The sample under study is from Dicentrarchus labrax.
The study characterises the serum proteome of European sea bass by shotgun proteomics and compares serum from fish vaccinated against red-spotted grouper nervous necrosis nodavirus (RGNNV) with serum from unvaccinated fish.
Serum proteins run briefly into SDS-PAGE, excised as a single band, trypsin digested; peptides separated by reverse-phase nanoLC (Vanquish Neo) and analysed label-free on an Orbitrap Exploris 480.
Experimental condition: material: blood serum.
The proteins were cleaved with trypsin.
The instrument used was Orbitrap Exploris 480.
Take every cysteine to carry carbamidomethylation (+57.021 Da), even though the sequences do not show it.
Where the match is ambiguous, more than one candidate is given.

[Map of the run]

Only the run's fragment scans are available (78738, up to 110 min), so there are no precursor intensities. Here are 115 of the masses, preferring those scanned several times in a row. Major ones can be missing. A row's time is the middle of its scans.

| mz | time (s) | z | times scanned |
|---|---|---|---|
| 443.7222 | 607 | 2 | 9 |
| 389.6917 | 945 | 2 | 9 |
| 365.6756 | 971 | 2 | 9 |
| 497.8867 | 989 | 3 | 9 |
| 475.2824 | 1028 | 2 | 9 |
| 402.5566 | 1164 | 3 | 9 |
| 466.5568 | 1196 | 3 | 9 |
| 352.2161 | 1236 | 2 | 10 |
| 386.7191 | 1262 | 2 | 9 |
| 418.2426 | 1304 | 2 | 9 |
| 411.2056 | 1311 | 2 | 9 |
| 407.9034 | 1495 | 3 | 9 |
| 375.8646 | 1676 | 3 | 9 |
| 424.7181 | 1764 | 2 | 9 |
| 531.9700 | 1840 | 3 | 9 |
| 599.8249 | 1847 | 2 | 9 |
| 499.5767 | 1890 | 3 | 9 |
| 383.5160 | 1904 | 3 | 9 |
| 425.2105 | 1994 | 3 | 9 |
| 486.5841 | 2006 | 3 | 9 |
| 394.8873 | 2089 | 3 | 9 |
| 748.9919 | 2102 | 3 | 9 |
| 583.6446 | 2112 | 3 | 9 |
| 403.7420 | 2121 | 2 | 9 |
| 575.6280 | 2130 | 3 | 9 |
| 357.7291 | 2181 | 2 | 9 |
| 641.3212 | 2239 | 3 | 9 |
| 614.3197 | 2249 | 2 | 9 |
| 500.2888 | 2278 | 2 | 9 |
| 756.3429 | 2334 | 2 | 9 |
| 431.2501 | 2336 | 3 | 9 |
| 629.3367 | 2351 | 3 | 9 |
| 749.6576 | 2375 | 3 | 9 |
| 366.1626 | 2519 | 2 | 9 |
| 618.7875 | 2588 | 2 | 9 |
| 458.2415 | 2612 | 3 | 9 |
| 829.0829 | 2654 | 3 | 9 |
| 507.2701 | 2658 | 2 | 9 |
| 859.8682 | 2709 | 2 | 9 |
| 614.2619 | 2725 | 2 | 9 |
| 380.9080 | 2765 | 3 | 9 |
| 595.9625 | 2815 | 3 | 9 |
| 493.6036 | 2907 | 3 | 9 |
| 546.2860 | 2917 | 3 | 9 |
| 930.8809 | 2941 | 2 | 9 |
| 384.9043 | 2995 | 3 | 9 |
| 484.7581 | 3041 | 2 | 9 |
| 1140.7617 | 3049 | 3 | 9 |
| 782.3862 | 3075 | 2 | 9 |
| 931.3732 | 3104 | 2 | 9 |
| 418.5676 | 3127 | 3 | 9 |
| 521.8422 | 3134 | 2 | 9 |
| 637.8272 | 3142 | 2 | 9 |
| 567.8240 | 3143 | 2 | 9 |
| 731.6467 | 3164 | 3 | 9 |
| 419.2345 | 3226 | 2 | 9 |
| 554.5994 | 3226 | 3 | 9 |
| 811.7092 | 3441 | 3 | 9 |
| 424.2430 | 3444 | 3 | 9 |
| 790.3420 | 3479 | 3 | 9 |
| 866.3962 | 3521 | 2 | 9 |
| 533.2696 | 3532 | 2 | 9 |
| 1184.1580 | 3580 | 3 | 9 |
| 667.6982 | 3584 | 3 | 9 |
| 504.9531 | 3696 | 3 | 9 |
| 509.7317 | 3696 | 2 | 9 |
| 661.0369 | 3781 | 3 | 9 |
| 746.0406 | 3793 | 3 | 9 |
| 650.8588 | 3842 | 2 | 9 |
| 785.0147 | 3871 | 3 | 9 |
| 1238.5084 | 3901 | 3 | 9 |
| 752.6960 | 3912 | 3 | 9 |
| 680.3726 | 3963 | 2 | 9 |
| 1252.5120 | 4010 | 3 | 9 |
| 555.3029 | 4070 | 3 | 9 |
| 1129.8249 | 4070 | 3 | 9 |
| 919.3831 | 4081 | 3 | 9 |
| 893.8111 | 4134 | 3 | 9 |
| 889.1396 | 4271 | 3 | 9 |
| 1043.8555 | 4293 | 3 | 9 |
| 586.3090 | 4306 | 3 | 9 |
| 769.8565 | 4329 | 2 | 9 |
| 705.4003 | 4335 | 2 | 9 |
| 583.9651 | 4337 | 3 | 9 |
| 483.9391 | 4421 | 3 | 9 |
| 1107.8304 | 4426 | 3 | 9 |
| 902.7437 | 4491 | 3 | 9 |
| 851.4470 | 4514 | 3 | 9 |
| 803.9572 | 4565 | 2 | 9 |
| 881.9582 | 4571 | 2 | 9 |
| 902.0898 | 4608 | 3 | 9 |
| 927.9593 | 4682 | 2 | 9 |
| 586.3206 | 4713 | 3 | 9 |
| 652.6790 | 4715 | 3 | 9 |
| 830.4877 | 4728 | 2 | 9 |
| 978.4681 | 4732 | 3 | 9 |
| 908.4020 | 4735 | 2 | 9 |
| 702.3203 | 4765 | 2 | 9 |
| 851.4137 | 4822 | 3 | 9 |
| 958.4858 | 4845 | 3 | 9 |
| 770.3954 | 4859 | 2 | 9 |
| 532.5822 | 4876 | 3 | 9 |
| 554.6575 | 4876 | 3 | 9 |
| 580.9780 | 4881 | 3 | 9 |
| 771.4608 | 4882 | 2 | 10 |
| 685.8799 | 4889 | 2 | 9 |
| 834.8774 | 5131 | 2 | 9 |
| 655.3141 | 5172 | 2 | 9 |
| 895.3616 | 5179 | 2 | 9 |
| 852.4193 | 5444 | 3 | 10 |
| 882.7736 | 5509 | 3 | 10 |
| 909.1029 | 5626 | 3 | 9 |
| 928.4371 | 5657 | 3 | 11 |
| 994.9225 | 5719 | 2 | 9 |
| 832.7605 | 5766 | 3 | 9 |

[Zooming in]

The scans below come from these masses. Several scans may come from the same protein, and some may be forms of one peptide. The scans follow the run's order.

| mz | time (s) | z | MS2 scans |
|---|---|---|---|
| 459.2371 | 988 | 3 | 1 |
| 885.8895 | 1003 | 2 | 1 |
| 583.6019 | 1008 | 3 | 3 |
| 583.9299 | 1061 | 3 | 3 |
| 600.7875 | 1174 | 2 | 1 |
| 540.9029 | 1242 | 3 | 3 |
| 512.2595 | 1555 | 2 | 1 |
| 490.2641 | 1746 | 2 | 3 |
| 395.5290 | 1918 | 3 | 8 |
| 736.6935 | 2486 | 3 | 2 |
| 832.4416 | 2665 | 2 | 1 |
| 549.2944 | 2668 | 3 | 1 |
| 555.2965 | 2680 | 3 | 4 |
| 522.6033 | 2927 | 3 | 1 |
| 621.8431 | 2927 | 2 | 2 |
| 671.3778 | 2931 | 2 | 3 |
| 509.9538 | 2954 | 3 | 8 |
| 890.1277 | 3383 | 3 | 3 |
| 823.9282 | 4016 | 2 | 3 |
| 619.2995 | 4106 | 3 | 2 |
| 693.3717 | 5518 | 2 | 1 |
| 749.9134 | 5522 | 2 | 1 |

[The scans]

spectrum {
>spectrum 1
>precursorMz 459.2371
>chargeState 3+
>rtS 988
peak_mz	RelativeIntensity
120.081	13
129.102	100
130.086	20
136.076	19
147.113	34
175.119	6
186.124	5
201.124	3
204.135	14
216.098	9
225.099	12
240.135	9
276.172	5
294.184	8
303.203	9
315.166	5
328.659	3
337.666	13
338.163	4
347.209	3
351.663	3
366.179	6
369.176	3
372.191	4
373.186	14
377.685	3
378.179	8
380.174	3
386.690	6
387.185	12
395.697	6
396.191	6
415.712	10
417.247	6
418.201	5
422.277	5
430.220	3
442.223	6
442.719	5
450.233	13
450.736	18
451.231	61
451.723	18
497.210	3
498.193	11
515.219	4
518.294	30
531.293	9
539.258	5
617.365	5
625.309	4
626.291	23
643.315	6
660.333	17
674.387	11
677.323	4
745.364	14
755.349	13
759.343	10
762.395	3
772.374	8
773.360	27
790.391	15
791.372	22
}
Proposed peptide: SHKGEYGVTNVGK (prob. 0.99)
Explained peaks: {"147.11": "y1+", "204.14": "y2+", "303.20": "y3+", "417.25": "y4+", "518.29": "y5+", "617.37": "y6+", "674.39": "y7+", "225.10": "b2+", "539.26": "b5+", "351.66": "b6++", "759.34": "b7+", "380.17": "b7++", "129.10": "y1-H2O+", "130.09": "y1-NH3+", "186.12": "y2-H2O+", "315.17": "int(KGE)", "372.19": "int(GVTN)", "136.08": "Imm-Y"}

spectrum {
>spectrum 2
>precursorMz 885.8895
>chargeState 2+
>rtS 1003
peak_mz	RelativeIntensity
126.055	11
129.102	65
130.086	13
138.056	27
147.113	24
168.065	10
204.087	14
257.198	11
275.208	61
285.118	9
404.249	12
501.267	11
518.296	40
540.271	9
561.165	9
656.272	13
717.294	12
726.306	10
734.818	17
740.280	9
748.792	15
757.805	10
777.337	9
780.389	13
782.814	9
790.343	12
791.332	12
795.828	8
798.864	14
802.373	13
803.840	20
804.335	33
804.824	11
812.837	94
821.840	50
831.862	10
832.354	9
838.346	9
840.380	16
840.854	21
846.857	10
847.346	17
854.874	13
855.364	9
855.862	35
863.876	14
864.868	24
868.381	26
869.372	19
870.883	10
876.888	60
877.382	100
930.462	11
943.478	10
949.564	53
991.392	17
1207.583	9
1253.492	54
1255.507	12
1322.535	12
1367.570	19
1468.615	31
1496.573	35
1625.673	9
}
Proposed peptide: SSQTCNYKFDNEKK plus a sodium ion in place of a proton (+21.982 Da), site not determined (prob. 0.90)
Explained peaks: {"147.11": "y1+", "275.21": "y2+", "404.25": "y3+", "518.30": "y4+", "802.37": "y6+", "930.46": "y7+", "1207.58": "y9+", "734.82": "y11++", "798.86": "y12++", "1253.49": "b10+", "1496.57": "b12+", "748.79": "b12++", "812.84": "b13++", "129.10": "y1-H2O+", "130.09": "y1-NH3+", "257.20": "y2-H2O+", "501.27": "y4-NH3+", "726.31": "y11-NH3++", "790.34": "y12-NH3++", "285.12": "b3-H2O+", "740.28": "b12-NH3++", "803.84": "b13-H2O++", "804.34": "b13-NH3++", "876.89": "prec-H2O++", "877.38": "prec-NH3++"}

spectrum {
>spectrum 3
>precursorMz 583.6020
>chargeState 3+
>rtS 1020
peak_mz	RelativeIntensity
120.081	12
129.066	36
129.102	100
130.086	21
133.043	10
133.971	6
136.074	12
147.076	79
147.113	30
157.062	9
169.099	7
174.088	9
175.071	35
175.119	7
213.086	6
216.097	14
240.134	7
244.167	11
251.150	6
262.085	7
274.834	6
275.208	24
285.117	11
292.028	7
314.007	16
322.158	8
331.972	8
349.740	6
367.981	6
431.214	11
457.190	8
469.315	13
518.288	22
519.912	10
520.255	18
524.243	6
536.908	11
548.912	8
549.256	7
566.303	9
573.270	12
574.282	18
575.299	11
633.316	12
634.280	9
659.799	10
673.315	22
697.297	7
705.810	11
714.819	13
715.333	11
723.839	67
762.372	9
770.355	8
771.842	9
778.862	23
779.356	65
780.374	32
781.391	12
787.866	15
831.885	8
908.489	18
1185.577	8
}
Compared with scan 2, the neutral mass is about 21.98 Da lighter. Shared peaks include scan 2's y1+, y2+ and y4+. Shifted by that mass, divided by the ion's charge: scan 2's y6+ to 780.37, y7+ to 908.49, y9+ to 1185.58, y11++ to 723.84, y12++ to 787.87.
Proposed peptide: SSQTCNYKFDNEKK (prob. 0.99)
Explained peaks: {"147.11": "y1+", "275.21": "y2+", "518.29": "y4+", "633.32": "y5+", "780.37": "y6+", "908.49": "y7+", "1185.58": "y9+", "673.32": "y10++", "723.84": "y11++", "787.87": "y12++", "175.07": "b2+", "129.10": "y1-H2O+", "130.09": "y1-NH3+", "762.37": "y6-H2O+", "714.82": "y11-H2O++", "715.33": "y11-NH3++", "778.86": "y12-H2O++", "779.36": "y12-NH3++", "157.06": "b2-H2O+", "285.12": "b3-H2O+", "147.08": "a2+", "216.10": "int(SQ)", "262.09": "int(TC)", "120.08": "Imm-F", "133.04": "Imm-C(cam)", "136.07": "Imm-Y"}

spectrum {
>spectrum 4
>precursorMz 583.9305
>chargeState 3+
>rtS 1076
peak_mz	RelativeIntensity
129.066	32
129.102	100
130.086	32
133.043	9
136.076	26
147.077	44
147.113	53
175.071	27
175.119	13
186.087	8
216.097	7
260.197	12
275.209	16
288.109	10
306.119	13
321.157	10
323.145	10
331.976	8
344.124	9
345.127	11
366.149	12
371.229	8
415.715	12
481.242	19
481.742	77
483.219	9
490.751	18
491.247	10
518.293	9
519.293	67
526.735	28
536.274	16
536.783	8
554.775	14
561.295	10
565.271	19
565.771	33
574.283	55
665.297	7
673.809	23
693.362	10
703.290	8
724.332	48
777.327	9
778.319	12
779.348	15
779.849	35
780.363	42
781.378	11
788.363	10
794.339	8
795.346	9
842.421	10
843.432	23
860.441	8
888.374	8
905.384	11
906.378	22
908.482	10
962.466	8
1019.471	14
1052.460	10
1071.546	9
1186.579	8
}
Against scan 3, the neutral mass is about 0.99 Da heavier. The peaks in common include scan 3's b2+, y1+, y2+, y4+ and y7+. Moved by the same mass, divided by the ion's charge: scan 3's y9+ to 1186.58, y10++ to 673.81, y11++ to 724.33, y12++ to 788.36.
Proposed peptide: SSQTCN(+0.98)YKFDNEKK (prob. 0.99)
Explained peaks: {"147.11": "y1+", "275.21": "y2+", "518.29": "y4+", "908.48": "y7+", "1071.55": "y8+", "536.27": "y8++", "1186.58": "y9+", "673.81": "y10++", "724.33": "y11++", "483.22": "y11+++", "788.36": "y12++", "175.07": "b2+", "129.10": "y1-H2O+", "130.09": "y1-NH3+", "665.30": "y10-NH3++", "779.35": "y12-H2O++", "779.85": "y12-NH3++", "147.08": "a2+", "133.04": "Imm-C(cam)", "136.08": "Imm-Y"}

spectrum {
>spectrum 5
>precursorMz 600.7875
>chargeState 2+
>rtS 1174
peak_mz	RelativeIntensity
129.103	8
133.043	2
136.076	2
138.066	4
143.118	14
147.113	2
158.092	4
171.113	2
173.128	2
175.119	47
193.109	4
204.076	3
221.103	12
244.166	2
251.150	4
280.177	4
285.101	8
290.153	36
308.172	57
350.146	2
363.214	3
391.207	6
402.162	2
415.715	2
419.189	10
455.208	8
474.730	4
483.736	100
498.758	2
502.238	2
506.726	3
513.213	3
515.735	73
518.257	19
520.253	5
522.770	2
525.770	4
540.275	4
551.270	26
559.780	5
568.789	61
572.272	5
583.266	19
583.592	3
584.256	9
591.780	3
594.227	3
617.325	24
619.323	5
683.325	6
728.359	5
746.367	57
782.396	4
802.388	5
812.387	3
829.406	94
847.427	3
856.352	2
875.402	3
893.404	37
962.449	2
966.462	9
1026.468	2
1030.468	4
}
Proposed peptide: GLHM(+15.99)EVVEDR (prob. 0.99)
Explained peaks: {"175.12": "y1+", "419.19": "y3+", "518.26": "y4+", "617.33": "y5+", "746.37": "y6+", "893.40": "y7+", "1030.47": "y8+", "515.74": "y8++", "572.27": "y9++", "171.11": "b2+", "308.17": "b3+", "455.21": "b4+", "683.33": "b6+", "158.09": "y1-NH3+", "402.16": "y3-NH3+", "728.36": "y6-H2O+", "829.41": "y7-CH4SO+", "966.46": "y8-CH4SO+", "483.74": "y8-CH4SO++", "506.73": "y8-H2O++", "540.28": "y9-CH4SO++", "391.21": "b4-CH4SO+", "520.25": "b5-CH4SO+", "619.32": "b6-CH4SO+", "847.43": "b8-CH4SO+", "143.12": "a2+", "280.18": "a3+", "568.79": "prec-CH4SO++", "591.78": "prec-H2O++", "251.15": "int(LH)", "285.10": "int(HM(+15.99))", "513.21": "int(HM(+15.99)EV)"}

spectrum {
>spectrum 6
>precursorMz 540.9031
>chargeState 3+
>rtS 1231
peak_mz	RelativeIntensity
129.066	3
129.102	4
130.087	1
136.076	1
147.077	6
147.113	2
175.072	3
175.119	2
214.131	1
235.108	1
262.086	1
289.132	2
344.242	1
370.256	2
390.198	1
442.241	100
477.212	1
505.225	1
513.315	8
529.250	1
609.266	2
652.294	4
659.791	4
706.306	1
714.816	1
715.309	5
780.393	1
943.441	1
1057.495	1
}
Relative to scan 3, the neutral mass is about 128.10 Da lighter. Shared peaks include that scan's b2+ and y1+. Moved by the same mass, divided by the ion's charge: scan 3's y4+ to 390.20 (y3+ here), y5+ to 505.23 (y4+ here), y7+ to 780.39 (y6+ here), y9+ to 1057.50 (y8+ here), y10++ to 609.27 (y9++ here).
Proposed peptide: SSQTCNYKFDNEK (prob. 0.99)
Explained peaks: {"147.11": "y1+", "390.20": "y3+", "505.23": "y4+", "652.29": "y5+", "780.39": "y6+", "1057.50": "y8+", "529.25": "y8++", "609.27": "y9++", "659.79": "y10++", "175.07": "b2+", "129.10": "y1-H2O+", "130.09": "y1-NH3+", "714.82": "y11-H2O++", "715.31": "y11-NH3++", "147.08": "a2+", "136.08": "Imm-Y"}

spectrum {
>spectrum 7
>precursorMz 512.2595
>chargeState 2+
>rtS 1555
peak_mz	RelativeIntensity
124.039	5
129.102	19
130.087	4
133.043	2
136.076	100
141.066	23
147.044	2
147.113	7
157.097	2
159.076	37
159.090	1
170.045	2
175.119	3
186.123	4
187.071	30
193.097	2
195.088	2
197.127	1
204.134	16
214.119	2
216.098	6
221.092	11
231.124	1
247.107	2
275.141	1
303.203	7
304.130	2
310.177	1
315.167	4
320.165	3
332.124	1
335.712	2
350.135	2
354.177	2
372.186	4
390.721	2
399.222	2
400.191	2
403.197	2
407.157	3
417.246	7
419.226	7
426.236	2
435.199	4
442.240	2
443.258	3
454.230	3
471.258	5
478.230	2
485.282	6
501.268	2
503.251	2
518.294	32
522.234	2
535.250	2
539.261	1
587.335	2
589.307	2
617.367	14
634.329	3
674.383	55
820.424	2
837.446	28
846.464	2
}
Against scan 1, this peptide measures about 352.19 Da lighter. Shared peaks include that scan's y1+, y2+, y3+, y4+, y5+, y6+ and y7+. Moved by the same mass: that scan's b5+ to 187.07 (b2+ here), b7+ to 407.16 (b4+ here).
Proposed peptide: GEYGVTNVGK (prob. 0.99)
Explained peaks: {"147.11": "y1+", "204.13": "y2+", "303.20": "y3+", "417.25": "y4+", "518.29": "y5+", "617.37": "y6+", "674.38": "y7+", "837.45": "y8+", "419.23": "y8++", "187.07": "b2+", "350.14": "b3+", "407.16": "b4+", "129.10": "y1-H2O+", "130.09": "y1-NH3+", "186.12": "y2-H2O+", "501.27": "y5-NH3+", "820.42": "y8-NH3+", "332.12": "b3-H2O+", "159.08": "a2+", "503.25": "prec-H2O++", "157.10": "int(GV)", "193.10": "int(YG-CO)", "214.12": "int(NV)", "216.10": "int(TN)", "221.09": "int(YG)", "315.17": "int(VTN)", "372.19": "int(GVTN)", "136.08": "Imm-Y"}

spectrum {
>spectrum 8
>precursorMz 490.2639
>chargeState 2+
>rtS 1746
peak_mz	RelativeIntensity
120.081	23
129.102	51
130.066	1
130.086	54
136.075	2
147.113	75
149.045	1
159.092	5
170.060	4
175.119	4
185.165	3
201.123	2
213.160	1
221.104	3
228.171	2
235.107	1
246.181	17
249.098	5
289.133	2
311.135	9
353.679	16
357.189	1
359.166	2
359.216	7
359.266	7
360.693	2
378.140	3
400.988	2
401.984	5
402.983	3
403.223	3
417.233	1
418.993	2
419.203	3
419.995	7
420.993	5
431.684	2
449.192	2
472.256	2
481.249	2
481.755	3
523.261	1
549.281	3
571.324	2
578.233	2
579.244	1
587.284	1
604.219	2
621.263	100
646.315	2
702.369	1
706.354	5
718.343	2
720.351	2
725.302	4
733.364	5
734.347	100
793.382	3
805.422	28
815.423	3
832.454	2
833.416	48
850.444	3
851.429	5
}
Proposed peptide: FDRSDIVK (prob. 0.99)
Explained peaks: {"147.11": "y1+", "246.18": "y2+", "359.27": "y3+", "359.22": "y6++", "832.45": "y7+", "419.20": "b3+", "621.26": "b5+", "311.14": "b5++", "734.35": "b6+", "833.42": "b7+", "129.10": "y1-H2O+", "130.09": "y1-NH3+", "228.17": "y2-H2O+", "815.42": "y7-NH3+", "359.17": "b6-NH3++", "235.11": "a2+", "706.35": "a6+", "805.42": "a7+", "481.76": "prec-NH3++", "185.17": "int(IV-CO)", "213.16": "int(IV)", "120.08": "Imm-F"}

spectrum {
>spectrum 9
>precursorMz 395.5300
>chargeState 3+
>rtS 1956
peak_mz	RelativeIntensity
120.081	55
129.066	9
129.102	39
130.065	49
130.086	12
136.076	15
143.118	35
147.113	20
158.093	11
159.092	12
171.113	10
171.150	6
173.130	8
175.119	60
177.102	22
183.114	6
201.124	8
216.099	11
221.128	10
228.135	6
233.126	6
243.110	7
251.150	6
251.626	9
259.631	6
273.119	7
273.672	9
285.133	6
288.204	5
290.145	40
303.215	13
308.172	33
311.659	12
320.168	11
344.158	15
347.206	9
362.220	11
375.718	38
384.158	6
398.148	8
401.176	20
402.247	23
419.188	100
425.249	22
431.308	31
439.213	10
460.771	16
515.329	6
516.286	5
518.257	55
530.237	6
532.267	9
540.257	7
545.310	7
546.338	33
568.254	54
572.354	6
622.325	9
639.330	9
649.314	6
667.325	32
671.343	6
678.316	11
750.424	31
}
Against scan 5, this peptide measures about 15.99 Da lighter. The peaks in common include scan 5's b2+, b3+, y1+, y3+ and y4+. Shifted by that mass: that scan's b4+ to 439.21, b6+ to 667.33.
Proposed peptide: GLHMEVVEDR (prob. 0.99)
Explained peaks: {"175.12": "y1+", "290.15": "y2+", "419.19": "y3+", "518.26": "y4+", "259.63": "y4++", "171.11": "b2+", "308.17": "b3+", "439.21": "b4+", "568.25": "b5+", "667.33": "b6+", "158.09": "y1-NH3+", "273.12": "y2-NH3+", "401.18": "y3-H2O+", "649.31": "b6-H2O+", "143.12": "a2+", "540.26": "a5+", "639.33": "a6+", "251.15": "int(LH)", "398.15": "int(HME)"}

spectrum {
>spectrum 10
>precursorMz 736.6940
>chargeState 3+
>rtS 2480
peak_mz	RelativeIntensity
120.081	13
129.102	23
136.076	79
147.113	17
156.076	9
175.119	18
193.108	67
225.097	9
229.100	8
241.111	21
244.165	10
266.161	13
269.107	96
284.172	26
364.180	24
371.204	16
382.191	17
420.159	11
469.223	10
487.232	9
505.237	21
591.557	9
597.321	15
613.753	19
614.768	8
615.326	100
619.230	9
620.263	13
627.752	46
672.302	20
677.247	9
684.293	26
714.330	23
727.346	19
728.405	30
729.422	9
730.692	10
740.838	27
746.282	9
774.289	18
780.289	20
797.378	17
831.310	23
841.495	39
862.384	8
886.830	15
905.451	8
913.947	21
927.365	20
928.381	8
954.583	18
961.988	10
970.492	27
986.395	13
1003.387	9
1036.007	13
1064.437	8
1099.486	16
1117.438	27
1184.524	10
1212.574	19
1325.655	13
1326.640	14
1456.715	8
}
Proposed peptide: HMISGSCTENHILIPFSHK (prob. 0.99)
Explained peaks: {"147.11": "y1+", "284.17": "y2+", "371.20": "y3+", "615.33": "y5+", "728.41": "y6+", "841.50": "y7+", "954.58": "y8+", "913.95": "y16++", "970.49": "y17++", "1036.01": "y18++", "269.11": "b2+", "382.19": "b3+", "469.22": "b4+", "1117.44": "b10+", "627.75": "b11++", "684.29": "b12++", "740.84": "b13++", "797.38": "b14++", "129.10": "y1-H2O+", "266.16": "y2-H2O+", "597.32": "y5-H2O+", "364.18": "b3-H2O+", "241.11": "a2+", "730.69": "prec-H2O+++", "225.10": "int(SH)", "120.08": "Imm-F"}

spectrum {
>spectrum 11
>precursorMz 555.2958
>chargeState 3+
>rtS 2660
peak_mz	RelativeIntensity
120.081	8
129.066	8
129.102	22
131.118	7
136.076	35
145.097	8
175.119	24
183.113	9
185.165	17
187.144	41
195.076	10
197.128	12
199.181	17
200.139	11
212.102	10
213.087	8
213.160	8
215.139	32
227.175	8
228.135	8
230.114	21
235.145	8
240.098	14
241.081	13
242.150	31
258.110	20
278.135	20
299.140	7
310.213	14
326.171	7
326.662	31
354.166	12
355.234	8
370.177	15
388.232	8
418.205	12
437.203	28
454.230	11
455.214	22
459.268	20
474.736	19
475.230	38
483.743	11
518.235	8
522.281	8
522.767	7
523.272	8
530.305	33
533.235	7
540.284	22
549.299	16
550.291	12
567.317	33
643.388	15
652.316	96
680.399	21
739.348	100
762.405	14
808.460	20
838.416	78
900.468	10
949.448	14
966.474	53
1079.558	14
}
Proposed peptide: QELTLIQVSPHNER (prob. 0.99)
Explained peaks: {"175.12": "y1+", "418.21": "y3+", "278.14": "y4++", "652.32": "y5+", "326.66": "y5++", "739.35": "y6+", "370.18": "y6++", "838.42": "y7+", "966.47": "y8+", "483.74": "y8++", "1079.56": "y9+", "540.28": "y9++", "258.11": "b2+", "949.45": "y8-NH3+", "474.74": "y8-H2O++", "475.23": "y8-NH3++", "240.10": "b2-H2O+", "241.08": "b2-NH3+", "354.17": "b3-NH3+", "454.23": "b4-H2O+", "455.21": "b4-NH3+", "567.32": "b5-H2O+", "680.40": "b6-H2O+", "808.46": "b7-H2O+", "230.11": "a2+", "549.30": "prec-H2O+++", "187.14": "int(LT-CO)", "197.13": "int(LT-H2O)", "199.18": "int(LI-CO)", "200.14": "int(QV-CO)", "215.14": "int(LT)", "227.18": "int(LI)", "228.14": "int(QV)", "242.15": "int(IQ)", "355.23": "int(LIQ)"}
Another precursor seems to contribute: VLEKEYPCLAAVNR [z=3] - b2+ 213.16, y3+ 388.23, y4+ 459.27, y5+ 530.31, y6+ 643.39, b6+ 762.41, y8+ 900.47

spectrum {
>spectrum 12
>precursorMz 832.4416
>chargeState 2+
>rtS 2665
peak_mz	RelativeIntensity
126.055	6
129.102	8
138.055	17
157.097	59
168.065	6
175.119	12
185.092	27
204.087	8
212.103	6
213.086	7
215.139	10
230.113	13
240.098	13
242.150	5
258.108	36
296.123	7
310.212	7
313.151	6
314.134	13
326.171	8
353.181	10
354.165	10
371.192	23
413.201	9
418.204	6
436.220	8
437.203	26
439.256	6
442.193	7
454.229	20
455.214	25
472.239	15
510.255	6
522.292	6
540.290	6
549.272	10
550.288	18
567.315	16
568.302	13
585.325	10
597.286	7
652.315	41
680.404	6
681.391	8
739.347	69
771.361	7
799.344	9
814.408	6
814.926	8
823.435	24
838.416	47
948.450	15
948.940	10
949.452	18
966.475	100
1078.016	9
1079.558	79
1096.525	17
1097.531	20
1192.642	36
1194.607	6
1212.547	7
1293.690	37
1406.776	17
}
Same neutral mass as scan 11, in a different charge state and at about the same time. Shared peaks include that scan's b2+, y1+, y3+, y5+, y6+, y7+, y8+ and y9+.
Proposed peptide: QELTLIQVSPHNER (prob. 0.99)
Explained peaks: {"175.12": "y1+", "418.20": "y3+", "652.32": "y5+", "739.35": "y6+", "838.42": "y7+", "966.48": "y8+", "1079.56": "y9+", "1192.64": "y10+", "1293.69": "y11+", "1406.78": "y12+", "258.11": "b2+", "371.19": "b3+", "472.24": "b4+", "585.33": "b5+", "949.45": "y8-NH3+", "240.10": "b2-H2O+", "353.18": "b3-H2O+", "354.17": "b3-NH3+", "454.23": "b4-H2O+", "455.21": "b4-NH3+", "567.32": "b5-H2O+", "568.30": "b5-NH3+", "680.40": "b6-H2O+", "230.11": "a2+", "823.44": "prec-H2O++", "157.10": "int(SP-CO)", "185.09": "int(SP)", "215.14": "int(LT)", "242.15": "int(IQ)"}

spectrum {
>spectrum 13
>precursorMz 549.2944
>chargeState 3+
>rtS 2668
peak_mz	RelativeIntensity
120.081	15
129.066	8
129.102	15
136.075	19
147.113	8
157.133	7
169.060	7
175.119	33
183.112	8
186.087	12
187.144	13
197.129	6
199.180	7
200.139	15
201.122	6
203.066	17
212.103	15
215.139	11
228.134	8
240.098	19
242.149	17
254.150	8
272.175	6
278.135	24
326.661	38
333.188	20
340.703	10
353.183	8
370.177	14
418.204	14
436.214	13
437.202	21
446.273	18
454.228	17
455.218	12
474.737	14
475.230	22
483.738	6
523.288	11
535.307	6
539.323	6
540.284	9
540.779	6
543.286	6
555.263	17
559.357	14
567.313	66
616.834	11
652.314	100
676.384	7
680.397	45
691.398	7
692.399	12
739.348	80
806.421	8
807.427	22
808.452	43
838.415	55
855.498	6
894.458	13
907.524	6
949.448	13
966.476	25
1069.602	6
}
Against scan 11, this peptide measures about 18.00 Da lighter. The peaks in common include that scan's y5+, y5++, y6+, y6++, y7+, y8+, y8++ and y9++.
Proposed peptide: QELT(-18.01)LIQVSPHNER (prob. 0.55) / QE(-18.01)LTLIQVSPHNER (prob. 0.35)
The fragments leave the site open.
Explained peaks (top candidate): {"175.12": "y1+", "418.20": "y3+", "555.26": "y4+", "278.14": "y4++", "652.31": "y5+", "326.66": "y5++", "739.35": "y6+", "370.18": "y6++", "838.42": "y7+", "966.48": "y8+", "483.74": "y8++", "540.28": "y9++", "454.23": "b4+", "567.31": "b5+", "680.40": "b6+", "808.45": "b7+", "907.52": "b8+", "949.45": "y8-NH3+", "474.74": "y8-H2O++", "475.23": "y8-NH3++", "240.10": "b2-H2O+", "353.18": "b3-H2O+", "436.21": "b4-H2O+", "437.20": "b4-NH3+", "543.29": "prec-H2O+++", "197.13": "int(LT(-18.01))", "200.14": "int(QV-CO)", "228.13": "int(QV)", "242.15": "int(IQ)"}

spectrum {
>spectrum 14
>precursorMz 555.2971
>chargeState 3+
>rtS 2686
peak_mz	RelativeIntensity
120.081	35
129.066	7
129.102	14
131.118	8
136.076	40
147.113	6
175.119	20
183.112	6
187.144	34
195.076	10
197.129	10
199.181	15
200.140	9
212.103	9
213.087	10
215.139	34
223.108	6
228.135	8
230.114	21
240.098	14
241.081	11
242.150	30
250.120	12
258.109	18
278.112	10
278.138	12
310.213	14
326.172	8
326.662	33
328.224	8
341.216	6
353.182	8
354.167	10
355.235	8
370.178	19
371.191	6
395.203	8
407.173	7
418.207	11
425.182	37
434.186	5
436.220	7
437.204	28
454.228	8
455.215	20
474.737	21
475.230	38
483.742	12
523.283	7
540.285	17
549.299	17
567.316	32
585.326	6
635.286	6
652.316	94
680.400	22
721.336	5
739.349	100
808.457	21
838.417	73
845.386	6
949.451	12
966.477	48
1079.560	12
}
The same neutral mass as scan 12, at another charge and at about the same time. The peaks in common include scan 12's b5+, y1+, y3+, y5+, y6+, y7+, y8+ and y9+.
Proposed peptide: QELTLIQVSPHNER (prob. 0.99)
Explained peaks: {"175.12": "y1+", "418.21": "y3+", "278.14": "y4++", "652.32": "y5+", "326.66": "y5++", "739.35": "y6+", "370.18": "y6++", "838.42": "y7+", "966.48": "y8+", "483.74": "y8++", "1079.56": "y9+", "540.29": "y9++", "258.11": "b2+", "371.19": "b3+", "585.33": "b5+", "635.29": "y5-NH3+", "721.34": "y6-H2O+", "949.45": "y8-NH3+", "474.74": "y8-H2O++", "475.23": "y8-NH3++", "240.10": "b2-H2O+", "241.08": "b2-NH3+", "353.18": "b3-H2O+", "354.17": "b3-NH3+", "454.23": "b4-H2O+", "455.22": "b4-NH3+", "567.32": "b5-H2O+", "680.40": "b6-H2O+", "808.46": "b7-H2O+", "230.11": "a2+", "549.30": "prec-H2O+++", "187.14": "int(LT-CO)", "197.13": "int(LT-H2O)", "200.14": "int(QV-CO)", "215.14": "int(LT)", "228.14": "int(QV)", "242.15": "int(IQ)", "310.21": "int(LTL-H2O)", "328.22": "int(LTL)", "355.24": "int(LIQ)"}

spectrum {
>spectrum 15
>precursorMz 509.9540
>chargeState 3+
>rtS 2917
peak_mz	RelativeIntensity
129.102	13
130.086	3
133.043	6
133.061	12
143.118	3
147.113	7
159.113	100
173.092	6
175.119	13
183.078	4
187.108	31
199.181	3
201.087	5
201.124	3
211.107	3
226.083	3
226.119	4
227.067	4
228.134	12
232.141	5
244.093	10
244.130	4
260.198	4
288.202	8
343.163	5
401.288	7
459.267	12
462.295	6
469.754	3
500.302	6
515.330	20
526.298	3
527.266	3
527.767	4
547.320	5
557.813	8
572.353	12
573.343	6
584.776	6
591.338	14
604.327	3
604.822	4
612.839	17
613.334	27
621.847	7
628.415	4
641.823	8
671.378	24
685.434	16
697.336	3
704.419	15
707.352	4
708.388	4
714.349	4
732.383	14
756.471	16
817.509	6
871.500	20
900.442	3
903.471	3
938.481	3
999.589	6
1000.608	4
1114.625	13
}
Proposed peptide: SVVQDKDAGLNLLR (prob. 0.99)
Explained peaks: {"175.12": "y1+", "288.20": "y2+", "401.29": "y3+", "515.33": "y4+", "628.42": "y5+", "685.43": "y6+", "756.47": "y7+", "871.50": "y8+", "999.59": "y9+", "500.30": "y9++", "1114.63": "y10+", "557.81": "y10++", "621.85": "y11++", "671.38": "y12++", "187.11": "b2+", "900.44": "b9+", "612.84": "y11-H2O++", "613.33": "y11-NH3++", "159.11": "a2+", "228.13": "int(VQ)", "244.09": "int(QD)", "244.13": "int(DK)", "343.16": "int(VQD)"}

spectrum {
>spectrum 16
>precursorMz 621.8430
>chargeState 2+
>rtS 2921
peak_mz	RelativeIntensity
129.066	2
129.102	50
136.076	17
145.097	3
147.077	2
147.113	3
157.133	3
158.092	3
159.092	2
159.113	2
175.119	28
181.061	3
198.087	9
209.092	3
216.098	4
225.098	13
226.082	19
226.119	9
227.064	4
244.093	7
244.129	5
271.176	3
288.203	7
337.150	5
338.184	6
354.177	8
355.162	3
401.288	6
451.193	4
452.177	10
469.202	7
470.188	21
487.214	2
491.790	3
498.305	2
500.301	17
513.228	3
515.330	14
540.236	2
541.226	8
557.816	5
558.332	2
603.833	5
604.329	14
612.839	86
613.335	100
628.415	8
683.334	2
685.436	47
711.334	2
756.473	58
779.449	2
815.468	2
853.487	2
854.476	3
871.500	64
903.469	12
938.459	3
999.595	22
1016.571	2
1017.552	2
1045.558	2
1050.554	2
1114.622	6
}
Relative to scan 15, the neutral mass is about 285.17 Da lighter. The peaks in common include that scan's y5+, y6+, y7+, y8+, y9+, y9++, y10+ and y10++.
Proposed peptide: QDKDAGLNLLR (prob. 0.99)
Explained peaks: {"175.12": "y1+", "288.20": "y2+", "401.29": "y3+", "515.33": "y4+", "628.42": "y5+", "685.44": "y6+", "756.47": "y7+", "871.50": "y8+", "999.60": "y9+", "500.30": "y9++", "1114.62": "y10+", "557.82": "y10++", "244.09": "b2+", "487.21": "b4+", "158.09": "y1-NH3+", "271.18": "y2-NH3+", "498.31": "y4-NH3+", "853.49": "y8-H2O+", "854.48": "y8-NH3+", "491.79": "y9-NH3++", "226.08": "b2-H2O+", "227.06": "b2-NH3+", "354.18": "b3-H2O+", "355.16": "b3-NH3+", "469.20": "b4-H2O+", "470.19": "b4-NH3+", "540.24": "b5-H2O+", "541.23": "b5-NH3+", "711.33": "b7-NH3+", "938.46": "b9-NH3+", "1050.55": "b10-H2O+", "216.10": "a2+", "612.84": "prec-H2O++", "613.34": "prec-NH3++", "129.07": "int(AG)", "244.13": "int(DK)"}

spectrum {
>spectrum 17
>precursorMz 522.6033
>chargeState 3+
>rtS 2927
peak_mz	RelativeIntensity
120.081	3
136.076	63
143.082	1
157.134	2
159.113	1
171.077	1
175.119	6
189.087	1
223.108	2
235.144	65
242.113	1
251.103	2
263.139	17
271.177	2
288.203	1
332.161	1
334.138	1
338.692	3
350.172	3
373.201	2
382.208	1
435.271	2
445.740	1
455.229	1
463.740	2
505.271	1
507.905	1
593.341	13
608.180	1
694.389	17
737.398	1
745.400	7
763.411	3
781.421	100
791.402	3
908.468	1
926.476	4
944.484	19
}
Proposed peptide: SVVQDKDAGLNLLR with a calcium ion in place of two protons (+37.947 Da); the site is not settled (prob. 0.40) / something else (prob. 0.60)
Explained peaks: {"175.12": "y1+", "288.20": "y2+", "455.23": "y8++", "271.18": "y2-NH3+", "159.11": "a2+"}

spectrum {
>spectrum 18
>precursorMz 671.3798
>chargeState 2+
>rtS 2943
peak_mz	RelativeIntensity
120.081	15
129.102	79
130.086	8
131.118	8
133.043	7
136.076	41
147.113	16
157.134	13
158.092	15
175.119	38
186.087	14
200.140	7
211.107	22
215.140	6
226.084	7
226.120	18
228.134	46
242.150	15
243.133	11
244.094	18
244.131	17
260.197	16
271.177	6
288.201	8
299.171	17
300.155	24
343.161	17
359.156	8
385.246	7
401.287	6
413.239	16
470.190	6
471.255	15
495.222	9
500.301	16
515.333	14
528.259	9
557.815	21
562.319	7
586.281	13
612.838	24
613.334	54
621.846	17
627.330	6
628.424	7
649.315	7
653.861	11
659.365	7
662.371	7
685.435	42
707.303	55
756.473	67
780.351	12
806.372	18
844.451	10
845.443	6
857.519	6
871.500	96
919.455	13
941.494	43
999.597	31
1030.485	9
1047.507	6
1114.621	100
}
Relative to scan 16, this peptide measures about 99.07 Da heavier. The peaks in common include scan 16's y4+, y6+, y7+, y8+, y9+, y9++, y10+ and y10++. Moved by the same mass: scan 16's b2+ to 343.16 (b3+ here), b4+ to 586.28 (b5+ here).
Proposed peptide: VQDKDAGLNLLR (prob. 0.99)
Explained peaks: {"175.12": "y1+", "288.20": "y2+", "401.29": "y3+", "515.33": "y4+", "685.44": "y6+", "756.47": "y7+", "871.50": "y8+", "999.60": "y9+", "500.30": "y9++", "1114.62": "y10+", "557.82": "y10++", "621.85": "y11++", "228.13": "b2+", "343.16": "b3+", "471.26": "b4+", "586.28": "b5+", "158.09": "y1-NH3+", "271.18": "y2-NH3+", "612.84": "y11-H2O++", "613.33": "y11-NH3++", "211.11": "b2-NH3+", "200.14": "a2+", "662.37": "prec-H2O++", "242.15": "int(AGL)", "244.09": "int(QD)", "244.13": "int(DK)", "359.16": "int(DKD)"}

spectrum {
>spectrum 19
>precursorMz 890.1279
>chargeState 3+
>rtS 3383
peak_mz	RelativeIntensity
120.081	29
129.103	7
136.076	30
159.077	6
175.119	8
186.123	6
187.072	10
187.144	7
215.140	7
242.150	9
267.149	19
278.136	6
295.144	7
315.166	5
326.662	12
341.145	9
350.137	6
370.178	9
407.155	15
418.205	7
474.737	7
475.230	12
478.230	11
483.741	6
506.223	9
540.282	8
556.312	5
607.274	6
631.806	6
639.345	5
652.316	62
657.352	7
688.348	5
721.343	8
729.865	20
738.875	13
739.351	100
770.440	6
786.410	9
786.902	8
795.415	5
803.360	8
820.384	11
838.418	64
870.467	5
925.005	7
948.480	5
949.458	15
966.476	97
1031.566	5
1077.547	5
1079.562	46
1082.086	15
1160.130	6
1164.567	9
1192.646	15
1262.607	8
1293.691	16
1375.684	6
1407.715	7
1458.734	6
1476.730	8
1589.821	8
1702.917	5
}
Compared with scan 14, the neutral mass is about 1004.49 Da heavier. Recurring here: that scan's y5++, y6+, y6++, y7+, y8+, y8++, y9+ and y9++. Moved by the same mass: that scan's b2+ to 1262.61 (b12+ here), b3+ to 1375.68 (b13+ here), b5+ to 1589.82 (b15+ here).
Proposed peptide: GEYGVTNVGKQELTLIQVSPHNER (prob. 0.99)
Explained peaks: {"175.12": "y1+", "418.21": "y3+", "278.14": "y4++", "652.32": "y5+", "326.66": "y5++", "739.35": "y6+", "370.18": "y6++", "838.42": "y7+", "966.48": "y8+", "483.74": "y8++", "1079.56": "y9+", "540.28": "y9++", "1192.65": "y10+", "1293.69": "y11+", "925.01": "y16++", "1031.57": "y18++", "1082.09": "y19++", "1160.13": "y21++", "187.07": "b2+", "350.14": "b3+", "407.16": "b4+", "506.22": "b5+", "607.27": "b6+", "820.38": "b8+", "1262.61": "b12+", "631.81": "b12++", "1375.68": "b13+", "688.35": "b13++", "1476.73": "b14+", "738.88": "b14++", "1589.82": "b15+", "795.42": "b15++", "1702.92": "b16+", "721.34": "y6-H2O+", "949.46": "y8-NH3+", "474.74": "y8-H2O++", "475.23": "y8-NH3++", "803.36": "b8-NH3+", "1458.73": "b14-H2O+", "729.87": "b14-H2O++", "786.41": "b15-H2O++", "786.90": "b15-NH3++", "159.08": "a2+", "478.23": "a5+", "186.12": "int(GK)", "187.14": "int(LT-CO)", "215.14": "int(LT)", "242.15": "int(IQ)", "315.17": "int(VTN)", "136.08": "Imm-Y"}

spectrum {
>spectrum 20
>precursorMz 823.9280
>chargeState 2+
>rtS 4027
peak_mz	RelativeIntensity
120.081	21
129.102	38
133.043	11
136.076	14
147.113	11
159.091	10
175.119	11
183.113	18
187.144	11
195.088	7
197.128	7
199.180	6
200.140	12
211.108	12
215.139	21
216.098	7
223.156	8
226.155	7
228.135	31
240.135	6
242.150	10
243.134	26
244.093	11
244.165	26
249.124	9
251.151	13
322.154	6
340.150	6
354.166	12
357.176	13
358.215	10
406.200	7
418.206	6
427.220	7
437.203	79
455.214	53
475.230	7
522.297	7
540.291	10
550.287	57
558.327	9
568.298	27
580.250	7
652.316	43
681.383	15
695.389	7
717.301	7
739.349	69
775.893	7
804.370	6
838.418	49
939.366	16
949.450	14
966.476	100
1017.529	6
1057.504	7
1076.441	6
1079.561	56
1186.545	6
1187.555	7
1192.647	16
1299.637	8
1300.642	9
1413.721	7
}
Relative to scan 11, this peptide measures about 17.02 Da lighter. Shared peaks include that scan's y1+, y3+, y5+, y6+, y7+, y8+ and y9+.
Proposed peptide: (-17.03)-QELTLIQVSPHNER (prob. 0.99)
Explained peaks: {"175.12": "y1+", "418.21": "y3+", "652.32": "y5+", "739.35": "y6+", "838.42": "y7+", "966.48": "y8+", "1079.56": "y9+", "1192.65": "y10+", "354.17": "b3+", "455.21": "b4+", "568.30": "b5+", "681.38": "b6+", "949.45": "y8-NH3+", "475.23": "y8-NH3++", "437.20": "b4-H2O+", "550.29": "b5-H2O+", "427.22": "a4+", "187.14": "int(LT-CO)", "197.13": "int(LT-H2O)", "200.14": "int(QV-CO)", "215.14": "int(LT)", "216.10": "int(NE-CO)", "228.14": "int(QV)", "242.15": "int(IQ)", "243.13": "int(EL)", "244.09": "int(NE)", "322.15": "int(SPH)"}

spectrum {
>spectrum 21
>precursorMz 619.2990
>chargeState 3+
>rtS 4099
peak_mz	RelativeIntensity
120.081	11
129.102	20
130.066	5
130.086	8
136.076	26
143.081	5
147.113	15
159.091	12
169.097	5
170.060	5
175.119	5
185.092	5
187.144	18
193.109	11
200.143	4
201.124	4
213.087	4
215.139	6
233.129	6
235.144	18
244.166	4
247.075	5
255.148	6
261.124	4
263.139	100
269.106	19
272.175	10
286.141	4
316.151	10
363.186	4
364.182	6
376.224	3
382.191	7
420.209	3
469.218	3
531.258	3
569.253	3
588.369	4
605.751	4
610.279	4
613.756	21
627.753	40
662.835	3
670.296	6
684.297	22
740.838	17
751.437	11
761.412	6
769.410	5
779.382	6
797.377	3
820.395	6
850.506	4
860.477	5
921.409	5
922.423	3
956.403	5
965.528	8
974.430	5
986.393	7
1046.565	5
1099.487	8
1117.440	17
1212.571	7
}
Relative to scan 10, the neutral mass is about 352.18 Da lighter. Shared peaks include that scan's b2+, b3+, b4+, b10+, b11++, b12++, b13++ and b14++. Shifted by that mass: that scan's y5+ to 263.14 (y2+ here), y6+ to 376.22 (y3+ here).
Proposed peptide: HMISGSCTENHILIPF (prob. 0.99)
Explained peaks: {"263.14": "y2+", "376.22": "y3+", "269.11": "b2+", "382.19": "b3+", "469.22": "b4+", "1117.44": "b10+", "627.75": "b11++", "684.30": "b12++", "740.84": "b13++", "797.38": "b14++", "364.18": "b3-H2O+", "201.12": "int(IS)", "120.08": "Imm-F"}

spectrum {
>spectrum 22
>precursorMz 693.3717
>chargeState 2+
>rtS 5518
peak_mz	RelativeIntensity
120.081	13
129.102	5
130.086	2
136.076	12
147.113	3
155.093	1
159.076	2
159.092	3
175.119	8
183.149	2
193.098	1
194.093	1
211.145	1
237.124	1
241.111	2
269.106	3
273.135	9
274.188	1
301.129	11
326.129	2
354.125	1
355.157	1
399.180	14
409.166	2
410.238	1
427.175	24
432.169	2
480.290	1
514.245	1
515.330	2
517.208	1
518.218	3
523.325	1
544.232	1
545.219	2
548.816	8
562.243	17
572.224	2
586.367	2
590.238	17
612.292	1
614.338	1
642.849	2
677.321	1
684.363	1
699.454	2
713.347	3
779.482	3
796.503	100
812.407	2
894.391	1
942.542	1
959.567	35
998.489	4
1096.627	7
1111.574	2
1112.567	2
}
Proposed peptide: TGMHYPLAQLVR (prob. 0.99)
Explained peaks: {"175.12": "y1+", "274.19": "y2+", "515.33": "y4+", "586.37": "y5+", "699.45": "y6+", "796.50": "y7+", "959.57": "y8+", "480.29": "y8++", "1096.63": "y9+", "548.82": "y9++", "614.34": "y10++", "642.85": "y11++", "159.08": "b2+", "427.18": "b4+", "590.24": "b5+", "1112.57": "b10+", "779.48": "y7-NH3+", "942.54": "y8-NH3+", "409.17": "b4-H2O+", "572.22": "b5-H2O+", "399.18": "a4+", "562.24": "a5+", "684.36": "prec-H2O++", "183.15": "int(PL-CO)", "211.15": "int(PL)", "241.11": "int(MH-CO)", "269.11": "int(MH)", "273.14": "int(HY-CO)", "301.13": "int(HY)", "326.13": "int(GMH)", "410.24": "int(PLAQ)", "432.17": "int(MHY)", "523.33": "int(PLAQL)", "136.08": "Imm-Y"}

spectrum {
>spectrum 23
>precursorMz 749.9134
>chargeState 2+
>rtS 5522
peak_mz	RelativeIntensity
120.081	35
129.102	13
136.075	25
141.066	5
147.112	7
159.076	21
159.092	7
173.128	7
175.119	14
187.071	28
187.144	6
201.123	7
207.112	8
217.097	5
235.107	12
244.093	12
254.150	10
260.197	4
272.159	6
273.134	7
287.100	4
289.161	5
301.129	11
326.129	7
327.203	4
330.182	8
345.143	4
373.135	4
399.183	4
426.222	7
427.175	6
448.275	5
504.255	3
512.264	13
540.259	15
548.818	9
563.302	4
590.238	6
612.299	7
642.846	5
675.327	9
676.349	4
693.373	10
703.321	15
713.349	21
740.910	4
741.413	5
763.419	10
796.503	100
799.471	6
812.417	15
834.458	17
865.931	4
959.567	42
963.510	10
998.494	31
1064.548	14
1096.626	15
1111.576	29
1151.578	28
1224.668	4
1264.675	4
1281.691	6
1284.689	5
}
Compared with scan 22, this peptide measures about 113.08 Da heavier. The peaks in common include that scan's y1+, y7+, y8+, y9+, y9++ and y11++. Shifted by that mass: that scan's b2+ to 272.16 (b3+ here), b4+ to 540.26 (b5+ here), b5+ to 703.32 (b6+ here).
Proposed peptide: ITGMHYPLAQLVR (prob. 0.99)
Explained peaks: {"175.12": "y1+", "796.50": "y7+", "959.57": "y8+", "1096.63": "y9+", "548.82": "y9++", "1284.69": "y11+", "642.85": "y11++", "693.37": "y12++", "272.16": "b3+", "540.26": "b5+", "703.32": "b6+", "254.15": "b3-H2O+", "187.14": "a2+", "512.26": "a5+", "675.33": "a6+", "740.91": "prec-H2O++", "326.13": "int(GMH)", "427.18": "int(TGMH)", "136.08": "Imm-Y", "741.41": "prec-H2O++ M+1"}

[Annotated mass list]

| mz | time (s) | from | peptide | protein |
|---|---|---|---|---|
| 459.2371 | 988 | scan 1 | SHKGEYGVTNVGK | apobb.1 |
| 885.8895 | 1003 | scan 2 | SSQTCNYKFDNEKK, carrying a sodium ion in place of a proton (+21.982 Da) at an undetermined site | apobb.1 |
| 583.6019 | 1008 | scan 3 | SSQTCNYKFDNEKK | apobb.1 |
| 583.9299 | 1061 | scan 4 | SSQTCN(+0.98)YKFDNEKK | apobb.1 |
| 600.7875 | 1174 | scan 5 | GLHM(+15.99)EVVEDR | apobb.1 |
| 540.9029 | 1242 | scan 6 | SSQTCNYKFDNEK | apobb.1 |
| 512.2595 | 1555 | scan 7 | GEYGVTNVGK | apobb.1 |
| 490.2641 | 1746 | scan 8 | FDRSDIVK | apobb.1 |
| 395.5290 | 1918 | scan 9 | GLHMEVVEDR | apobb.1 |
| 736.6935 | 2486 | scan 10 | HMISGSCTENHILIPFSHK | apobb.1 |
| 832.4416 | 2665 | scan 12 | QELTLIQVSPHNER | apobb.1 |
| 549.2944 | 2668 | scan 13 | QELT(-18.01)LIQVSPHNER (site uncertain) | apobb.1 |
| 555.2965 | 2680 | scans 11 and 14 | QELTLIQVSPHNER | apobb.1 |
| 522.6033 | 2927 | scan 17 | SVVQDKDAGLNLLR + a calcium ion in place of two protons (+37.947 Da) (site open) (only a guess) | apobb.1, if the peptide is right |
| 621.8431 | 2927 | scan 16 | QDKDAGLNLLR | apobb.1 |
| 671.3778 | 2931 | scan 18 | VQDKDAGLNLLR | apobb.1 |
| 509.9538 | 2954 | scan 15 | SVVQDKDAGLNLLR | apobb.1 |
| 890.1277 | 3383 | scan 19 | GEYGVTNVGKQELTLIQVSPHNER | apobb.1 |
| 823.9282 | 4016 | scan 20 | (-17.03)-QELTLIQVSPHNER | apobb.1 |
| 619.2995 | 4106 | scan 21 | HMISGSCTENHILIPF | apobb.1 |
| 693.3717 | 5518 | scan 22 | TGMHYPLAQLVR | apobb.1 |
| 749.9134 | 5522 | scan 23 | ITGMHYPLAQLVR | apobb.1 |

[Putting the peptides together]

- Scans 1, 2, 3, 4, 5, 6, 7, 8, 9, 10, 11, 12, 13, 14, 15, 16, 18, 19, 20, 21, 22 and 23: 15 peptides of Vitellogenin domain-containing protein (apobb.1, A0A8C4GX89). These scans cover residues 213-282 and 284-315 of its 3807 residues. Scan 17 may belong here too.